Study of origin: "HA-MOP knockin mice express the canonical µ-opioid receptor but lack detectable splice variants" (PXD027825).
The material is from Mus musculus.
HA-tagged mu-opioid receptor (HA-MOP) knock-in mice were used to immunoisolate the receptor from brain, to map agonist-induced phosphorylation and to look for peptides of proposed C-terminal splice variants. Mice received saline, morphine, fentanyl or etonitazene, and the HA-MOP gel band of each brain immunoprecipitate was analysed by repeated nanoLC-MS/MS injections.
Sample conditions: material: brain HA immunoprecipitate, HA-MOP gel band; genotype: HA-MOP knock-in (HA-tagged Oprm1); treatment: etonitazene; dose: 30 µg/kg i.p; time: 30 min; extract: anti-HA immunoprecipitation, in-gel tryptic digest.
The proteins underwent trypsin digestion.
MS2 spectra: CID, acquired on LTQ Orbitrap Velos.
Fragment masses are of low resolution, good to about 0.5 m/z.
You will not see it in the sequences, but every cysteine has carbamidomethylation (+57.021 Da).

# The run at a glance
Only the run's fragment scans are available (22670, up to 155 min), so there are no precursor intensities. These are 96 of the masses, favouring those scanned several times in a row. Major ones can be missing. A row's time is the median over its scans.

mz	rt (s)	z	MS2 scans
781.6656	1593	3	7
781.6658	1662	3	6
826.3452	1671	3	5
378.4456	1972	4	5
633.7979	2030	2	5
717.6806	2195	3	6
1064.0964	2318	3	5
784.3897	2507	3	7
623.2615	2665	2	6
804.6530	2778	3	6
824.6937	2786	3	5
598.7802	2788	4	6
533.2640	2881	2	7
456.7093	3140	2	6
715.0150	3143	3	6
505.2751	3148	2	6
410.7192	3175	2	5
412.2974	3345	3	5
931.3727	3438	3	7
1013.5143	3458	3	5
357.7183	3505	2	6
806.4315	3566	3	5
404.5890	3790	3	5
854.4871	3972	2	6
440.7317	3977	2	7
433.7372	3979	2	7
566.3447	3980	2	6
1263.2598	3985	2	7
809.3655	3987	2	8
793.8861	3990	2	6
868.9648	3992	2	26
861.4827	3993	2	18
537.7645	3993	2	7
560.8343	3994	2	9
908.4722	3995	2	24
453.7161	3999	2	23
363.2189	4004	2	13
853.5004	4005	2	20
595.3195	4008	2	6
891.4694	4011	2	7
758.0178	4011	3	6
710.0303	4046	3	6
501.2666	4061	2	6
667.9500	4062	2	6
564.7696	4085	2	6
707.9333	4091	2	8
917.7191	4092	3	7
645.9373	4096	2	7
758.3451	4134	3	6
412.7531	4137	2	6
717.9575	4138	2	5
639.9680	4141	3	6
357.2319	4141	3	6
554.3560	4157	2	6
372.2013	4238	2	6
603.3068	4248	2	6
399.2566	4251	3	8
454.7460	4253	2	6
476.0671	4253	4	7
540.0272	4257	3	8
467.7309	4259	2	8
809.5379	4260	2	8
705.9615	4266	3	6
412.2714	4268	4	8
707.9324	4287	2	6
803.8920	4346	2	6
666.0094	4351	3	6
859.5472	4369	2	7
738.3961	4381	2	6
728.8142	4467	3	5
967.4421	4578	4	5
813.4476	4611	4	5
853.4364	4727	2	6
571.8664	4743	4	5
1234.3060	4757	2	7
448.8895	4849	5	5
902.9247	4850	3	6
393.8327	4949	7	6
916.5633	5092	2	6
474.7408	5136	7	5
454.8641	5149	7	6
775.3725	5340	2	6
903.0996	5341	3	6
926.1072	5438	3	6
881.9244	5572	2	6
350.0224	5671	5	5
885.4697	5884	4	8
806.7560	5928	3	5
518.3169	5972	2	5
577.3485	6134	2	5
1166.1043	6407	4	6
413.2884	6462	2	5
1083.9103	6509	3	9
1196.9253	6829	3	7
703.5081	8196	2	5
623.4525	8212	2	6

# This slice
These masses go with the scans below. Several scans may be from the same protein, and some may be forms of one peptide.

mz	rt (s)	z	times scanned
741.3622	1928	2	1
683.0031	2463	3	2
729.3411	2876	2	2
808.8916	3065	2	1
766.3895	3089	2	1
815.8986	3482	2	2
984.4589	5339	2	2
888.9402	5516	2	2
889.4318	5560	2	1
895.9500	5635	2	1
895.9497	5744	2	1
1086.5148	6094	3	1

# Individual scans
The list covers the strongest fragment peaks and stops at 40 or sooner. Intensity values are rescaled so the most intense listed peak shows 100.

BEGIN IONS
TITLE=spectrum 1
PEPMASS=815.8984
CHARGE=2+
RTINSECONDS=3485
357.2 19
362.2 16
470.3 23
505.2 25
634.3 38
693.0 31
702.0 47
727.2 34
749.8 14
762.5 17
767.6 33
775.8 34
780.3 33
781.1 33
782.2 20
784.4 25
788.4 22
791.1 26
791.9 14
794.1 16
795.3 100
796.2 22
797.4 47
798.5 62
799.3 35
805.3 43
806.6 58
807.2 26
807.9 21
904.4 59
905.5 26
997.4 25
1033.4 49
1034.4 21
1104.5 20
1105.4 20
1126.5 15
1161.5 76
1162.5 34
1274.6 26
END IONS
Proposed sequence: VEQLGAEGNVEE(+14.02)SQK (fairly confident)
From: Putative RNA-binding protein Luc7-like 2 (Luc7l2, Q7TNC4)
Ions assigned: y3 362.2, y4 505.2, y5 634.3, y8 904.4, y9 1033.4, y10 1104.5, y11 1161.5, y12 1274.6, y13 2+ 702.0, b3 357.2, b4 470.3, b7 727.2, b8 784.4, b10 997.4, b11 1126.5, p-H2O 2+ 806.6, y8 isotope 905.5, y9 isotope 1034.4, y11 isotope 1162.5

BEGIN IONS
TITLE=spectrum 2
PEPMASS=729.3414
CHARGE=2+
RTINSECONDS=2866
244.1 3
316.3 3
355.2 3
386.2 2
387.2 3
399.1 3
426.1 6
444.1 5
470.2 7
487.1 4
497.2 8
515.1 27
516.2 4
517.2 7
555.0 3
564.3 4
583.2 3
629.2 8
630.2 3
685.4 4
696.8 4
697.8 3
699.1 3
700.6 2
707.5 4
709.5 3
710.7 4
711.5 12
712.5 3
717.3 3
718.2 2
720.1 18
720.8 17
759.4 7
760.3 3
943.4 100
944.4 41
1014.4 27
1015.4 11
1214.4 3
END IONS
Proposed sequence: AEDGAAPSPSSE(+14.02)TPK (doubtful)
From: Myristoylated alanine-rich C-kinase substrate (Marcks, P26645), if the peptide is right
Ions assigned: y2 244.1, y7 759.4, y9 943.4, y10 1014.4, y13 2+ 629.2, b5 444.1, b6 515.1, b8 699.1, b13 1214.4, y4-H2O 470.2, b5-H2O 426.1, b6-H2O 497.2, a6 487.1, p-H2O 2+ 720.1, b6 isotope 516.2, y7 isotope 760.3, y9 isotope 944.4, y10 isotope 1015.4

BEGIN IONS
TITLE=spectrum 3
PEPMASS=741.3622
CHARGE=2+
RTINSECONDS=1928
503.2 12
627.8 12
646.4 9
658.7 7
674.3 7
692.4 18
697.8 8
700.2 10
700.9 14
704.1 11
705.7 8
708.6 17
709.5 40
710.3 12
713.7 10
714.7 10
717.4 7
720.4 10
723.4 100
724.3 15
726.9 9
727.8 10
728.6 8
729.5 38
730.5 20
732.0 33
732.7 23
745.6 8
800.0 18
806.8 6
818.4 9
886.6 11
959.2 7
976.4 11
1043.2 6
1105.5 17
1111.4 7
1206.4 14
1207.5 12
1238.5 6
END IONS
Proposed sequence: M(+15.99)KTEGTTVDEVQK (confident)
From: Complement component C8 alpha chain (C8a, Q8K182)
Ions assigned: y4 503.2, y6 717.4, y7 818.4, y9 976.4, y10 1105.5, y11 1206.4, y6-NH3 700.2, y12-H2O 2+ 658.7, p-H2O 2+ 732.0

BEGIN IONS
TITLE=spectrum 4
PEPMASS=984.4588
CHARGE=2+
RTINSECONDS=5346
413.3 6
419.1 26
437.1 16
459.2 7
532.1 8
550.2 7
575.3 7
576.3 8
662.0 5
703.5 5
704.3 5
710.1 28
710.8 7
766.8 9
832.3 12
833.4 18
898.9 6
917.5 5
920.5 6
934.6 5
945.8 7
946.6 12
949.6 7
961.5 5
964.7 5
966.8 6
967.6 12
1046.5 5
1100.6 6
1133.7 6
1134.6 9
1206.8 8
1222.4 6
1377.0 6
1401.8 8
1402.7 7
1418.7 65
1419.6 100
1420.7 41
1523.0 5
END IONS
Proposed sequence: EFCIPTSSTIEQQNSAR (confident)
From: Mu-type opioid receptor (Oprm1, P42866)
Ions assigned: y5 575.3, y6 703.5, y7 832.3, y9 1046.5, y13 1418.7, y13 2+ 710.1, y14 2+ 766.8, b3 437.1, b4 550.2, y13-NH3 1401.8, b3-H2O 419.1, b4-H2O 532.1, y13-NH3 isotope 1402.7

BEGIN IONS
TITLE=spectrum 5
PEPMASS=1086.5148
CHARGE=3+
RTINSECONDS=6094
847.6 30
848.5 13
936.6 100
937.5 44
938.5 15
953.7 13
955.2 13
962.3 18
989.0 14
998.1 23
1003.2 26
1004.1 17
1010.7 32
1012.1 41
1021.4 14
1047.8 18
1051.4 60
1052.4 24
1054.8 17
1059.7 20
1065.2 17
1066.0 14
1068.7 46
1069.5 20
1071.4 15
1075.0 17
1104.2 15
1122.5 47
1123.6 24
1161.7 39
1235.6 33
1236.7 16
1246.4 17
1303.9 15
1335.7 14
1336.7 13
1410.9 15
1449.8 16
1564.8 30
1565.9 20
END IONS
Proposed sequence: IDPLTLDGLHM(+15.99)LNDPDM(+15.99)VLADPATEDTFR (fairly confident)
From: CREB-regulated transcription coactivator 1 (Crtc1, Q68ED7)
Ions assigned: y8 936.6, y9 1051.4, y10 1122.5, y11 1235.6, y15 2+ 847.6, y27 3+ 1010.7, b12 1335.7, b13 1449.8, b14 1564.8, b18 2+ 1012.1, b19 2+ 1068.7, b20 2+ 1104.2, b21 2+ 1161.7, b18-H2O 2+ 1003.2, b19-H2O 2+ 1059.7, y17 2+ or b17 2+ 962.3, y8 isotope 937.5, y9 isotope 1052.4, y10 isotope 1123.6, y11 isotope 1236.7, b12 isotope 1336.7, b14 isotope 1565.9

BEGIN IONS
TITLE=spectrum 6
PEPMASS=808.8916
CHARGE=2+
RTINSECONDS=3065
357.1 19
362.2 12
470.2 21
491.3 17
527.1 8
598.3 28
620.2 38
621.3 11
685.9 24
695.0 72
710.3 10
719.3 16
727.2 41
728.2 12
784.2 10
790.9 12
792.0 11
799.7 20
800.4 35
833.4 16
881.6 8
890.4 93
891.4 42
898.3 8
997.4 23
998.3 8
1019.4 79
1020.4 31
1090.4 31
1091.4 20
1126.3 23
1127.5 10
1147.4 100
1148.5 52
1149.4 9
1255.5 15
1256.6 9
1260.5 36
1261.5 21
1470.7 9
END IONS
Relative to scan 1, the neutral mass is about 14.01 Da lighter. Recurring here: that scan's b3, b4, b7, b8, b10, b11 and y3. Moved by the same mass: scan 1's y4 to 491.3, y5 to 620.2, y8 to 890.4, y9 to 1019.4, y10 to 1090.4.
Proposed sequence: VEQLGAEGNVEESQK (confident)
From: Putative RNA-binding protein Luc7-like 2 (Luc7l2, Q7TNC4)
Ions assigned: y3 362.2, y4 491.3, y5 620.2, y6 719.3, y7 833.4, y8 890.4, y9 1019.4, y10 1090.4, y11 1147.4, y12 1260.5, y13 2+ 695.0, b3 357.1, b4 470.2, b5 527.1, b6 598.3, b7 727.2, b8 784.2, b9 898.3, b10 997.4, b11 1126.3, b12 1255.5, b14 1470.7, y13-H2O 2+ 685.9, b7-NH3 710.3, p-H2O 2+ 800.4, y5 isotope 621.3, b7 isotope 728.2, y8 isotope 891.4, b10 isotope 998.3, y9 isotope 1020.4, y10 isotope 1091.4, b11 isotope 1127.5, y11 isotope 1148.5, b12 isotope 1256.6, y12 isotope 1261.5

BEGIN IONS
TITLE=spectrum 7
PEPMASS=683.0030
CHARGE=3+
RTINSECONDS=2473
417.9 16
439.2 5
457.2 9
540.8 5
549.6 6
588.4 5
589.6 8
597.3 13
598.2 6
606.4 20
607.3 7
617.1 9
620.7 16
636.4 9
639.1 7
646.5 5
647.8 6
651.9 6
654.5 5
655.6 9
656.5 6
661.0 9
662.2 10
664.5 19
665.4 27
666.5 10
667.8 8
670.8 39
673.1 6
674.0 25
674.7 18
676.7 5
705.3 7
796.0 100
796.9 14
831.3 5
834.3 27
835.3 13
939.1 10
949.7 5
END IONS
Proposed sequence: unassigned

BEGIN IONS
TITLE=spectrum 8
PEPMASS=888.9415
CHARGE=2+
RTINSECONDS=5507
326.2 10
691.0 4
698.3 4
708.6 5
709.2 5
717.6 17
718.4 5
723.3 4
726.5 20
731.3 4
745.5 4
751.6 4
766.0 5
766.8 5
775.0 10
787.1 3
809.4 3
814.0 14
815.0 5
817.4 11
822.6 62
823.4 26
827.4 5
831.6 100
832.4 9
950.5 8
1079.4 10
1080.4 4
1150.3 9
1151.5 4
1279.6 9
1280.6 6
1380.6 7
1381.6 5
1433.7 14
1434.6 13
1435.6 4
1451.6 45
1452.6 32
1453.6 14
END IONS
Proposed sequence: TNHQLENLEAETAPLP (confident)
From: Mu-type opioid receptor (Oprm1, P42866)
Ions assigned: y3 326.2, y7 698.3, y8 827.4, b6 723.3, b8 950.5, b9 1079.4, b10 1150.3, b11 1279.6, b12 1380.6, b12 2+ 691.0, b13 1451.6, b13 2+ 726.5, b14 2+ 775.0, b15 2+ 831.6, b13-H2O 1433.7, b13-H2O 2+ 717.6, b15-H2O 2+ 822.6, b9 isotope 1080.4, b10 isotope 1151.5, b11 isotope 1280.6, b12 isotope 1381.6, b13 isotope 1452.6

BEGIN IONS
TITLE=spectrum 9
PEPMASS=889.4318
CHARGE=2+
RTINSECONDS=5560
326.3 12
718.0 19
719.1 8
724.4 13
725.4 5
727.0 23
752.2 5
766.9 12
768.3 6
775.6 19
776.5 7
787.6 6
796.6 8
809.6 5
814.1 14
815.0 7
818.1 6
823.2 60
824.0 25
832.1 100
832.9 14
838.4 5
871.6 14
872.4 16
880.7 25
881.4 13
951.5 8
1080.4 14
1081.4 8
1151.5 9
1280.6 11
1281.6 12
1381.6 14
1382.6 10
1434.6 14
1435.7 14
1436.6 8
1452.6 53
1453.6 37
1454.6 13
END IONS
Proposed sequence: TN(+0.98)HQLENLEAETAPLP (tentative); or TNHQ(+0.98)LENLEAETAPLP (doubtful); or TNHQLEN(+0.98)LEAETAPLP (doubtful)
Too few site-determining ions to place the modification firmly.
From: Mu-type opioid receptor (Oprm1, P42866)
Ions assigned under the best match: y3 326.3, b6 724.4, b7 838.4, b8 951.5, b9 1080.4, b10 1151.5, b11 1280.6, b12 1381.6, b13 1452.6, b13 2+ 727.0, b14 2+ 775.6, b15 2+ 832.1, b13-H2O 1434.6, b15-H2O 2+ 823.2, p-H2O 2+ 880.7, b6 isotope 725.4, b9 isotope 1081.4, b12 isotope 1382.6, b13-H2O isotope 1435.7, b13 isotope 1453.6

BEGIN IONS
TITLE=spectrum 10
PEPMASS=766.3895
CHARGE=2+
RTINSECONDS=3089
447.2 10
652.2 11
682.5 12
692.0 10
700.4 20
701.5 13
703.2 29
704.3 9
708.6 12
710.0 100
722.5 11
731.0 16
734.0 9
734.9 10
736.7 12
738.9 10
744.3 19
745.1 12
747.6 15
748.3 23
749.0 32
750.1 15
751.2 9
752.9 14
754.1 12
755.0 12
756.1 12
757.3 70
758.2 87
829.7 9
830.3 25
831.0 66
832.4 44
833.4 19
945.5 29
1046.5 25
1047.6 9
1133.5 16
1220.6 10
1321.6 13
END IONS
Against scan 4, this peptide measures about 436.14 Da lighter. The peaks in common include that scan's y6, y7, y9 and y13 2+.
Proposed sequence: IPTSSTIEQQNSAR (confident)
From: Mu-type opioid receptor (Oprm1, P42866)
Ions assigned: y4 447.2, y6 703.2, y7 832.4, y8 945.5, y9 1046.5, y10 1133.5, y11 1220.6, y12 1321.6, y13 2+ 710.0, b7 700.4, p-H2O 2+ 757.3, p-NH3 2+ 758.2, y6 isotope 704.3, y7 isotope 833.4, y9 isotope 1047.6

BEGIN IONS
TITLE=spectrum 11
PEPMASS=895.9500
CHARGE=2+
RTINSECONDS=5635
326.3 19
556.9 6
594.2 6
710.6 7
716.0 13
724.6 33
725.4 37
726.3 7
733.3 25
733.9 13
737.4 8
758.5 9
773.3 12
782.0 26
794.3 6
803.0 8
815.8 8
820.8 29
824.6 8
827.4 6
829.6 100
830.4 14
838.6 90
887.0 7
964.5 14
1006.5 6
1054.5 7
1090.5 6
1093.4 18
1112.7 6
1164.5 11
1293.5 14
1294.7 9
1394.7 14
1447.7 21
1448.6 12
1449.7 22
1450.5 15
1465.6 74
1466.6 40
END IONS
Against scan 8, this peptide measures about 14.02 Da heavier. Recurring here: scan 8's y3 and y8. Shifted by that mass: scan 8's b6 to 737.4, b8 to 964.5, b9 to 1093.4, b10 to 1164.5, b11 to 1293.5.
Proposed sequence: TNHQLE(+14.02)NLEAETAPLP (fairly confident)
From: Mu-type opioid receptor (Oprm1, P42866)
Ions assigned: y3 326.3, y8 827.4, y10 1054.5, b5 594.2, b6 737.4, b8 964.5, b9 1093.4, b10 1164.5, b11 1293.5, b12 1394.7, b13 1465.6, b13 2+ 733.3, b14 2+ 782.0, b15 2+ 838.6, b13-H2O 1447.7, b15-H2O 2+ 829.6, p-H2O 2+ 887.0, b11 isotope 1294.7, b13 isotope 1466.6

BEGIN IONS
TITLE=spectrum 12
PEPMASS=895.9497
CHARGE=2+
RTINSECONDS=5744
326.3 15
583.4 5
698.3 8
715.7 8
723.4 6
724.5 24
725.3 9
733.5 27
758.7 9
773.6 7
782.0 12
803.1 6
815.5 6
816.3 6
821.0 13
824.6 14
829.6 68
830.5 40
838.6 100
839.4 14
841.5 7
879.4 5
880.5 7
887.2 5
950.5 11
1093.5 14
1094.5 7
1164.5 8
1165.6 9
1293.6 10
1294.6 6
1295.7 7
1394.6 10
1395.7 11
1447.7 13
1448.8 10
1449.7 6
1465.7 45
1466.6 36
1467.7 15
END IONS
Same precursor as scan 11, but 2 min later. A modification may sit on another residue here, which would move the fragments between the two sites. The peaks in common include that scan's b10, b11, b12, b13, b13 2+, b14 2+, b15 2+ and y3.
Proposed sequence: TNHQLENLE(+14.02)AETAPLP (fairly confident)
From: Mu-type opioid receptor (Oprm1, P42866)
Ions assigned: y3 326.3, y7 698.3, y8 841.5, b6 723.4, b8 950.5, b9 1093.5, b10 1164.5, b11 1293.6, b12 1394.6, b13 1465.7, b13 2+ 733.5, b14 2+ 782.0, b15 2+ 838.6, b13-H2O 1447.7, b15-H2O 2+ 829.6, b9 isotope 1094.5, b11 isotope 1294.6, b13-H2O isotope 1448.8, b13 isotope 1466.6

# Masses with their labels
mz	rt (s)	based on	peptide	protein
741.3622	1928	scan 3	M(+15.99)KTEGTTVDEVQK	C8a
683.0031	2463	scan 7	no label	-
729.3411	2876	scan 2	AEDGAAPSPSSE(+14.02)TPK (only a guess)	Marcks, if the peptide is right
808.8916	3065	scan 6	VEQLGAEGNVEESQK	Luc7l2
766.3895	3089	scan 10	IPTSSTIEQQNSAR	Oprm1
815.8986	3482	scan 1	VEQLGAEGNVEE(+14.02)SQK	Luc7l2
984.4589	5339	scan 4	EFCIPTSSTIEQQNSAR	Oprm1
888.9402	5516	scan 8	TNHQLENLEAETAPLP	Oprm1
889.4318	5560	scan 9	TN(+0.98)HQLENLEAETAPLP (site uncertain)	Oprm1
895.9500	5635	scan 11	TNHQLE(+14.02)NLEAETAPLP	Oprm1
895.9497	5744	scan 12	TNHQLENLE(+14.02)AETAPLP	Oprm1
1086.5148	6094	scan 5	IDPLTLDGLHM(+15.99)LNDPDM(+15.99)VLADPATEDTFR	Crtc1

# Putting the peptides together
- Scans 4, 8, 9, 10, 11 and 12: 3 peptides of Mu-type opioid receptor (Oprm1, P42866). These scans cover residues 349-365 and 383-398 of its 398 residues.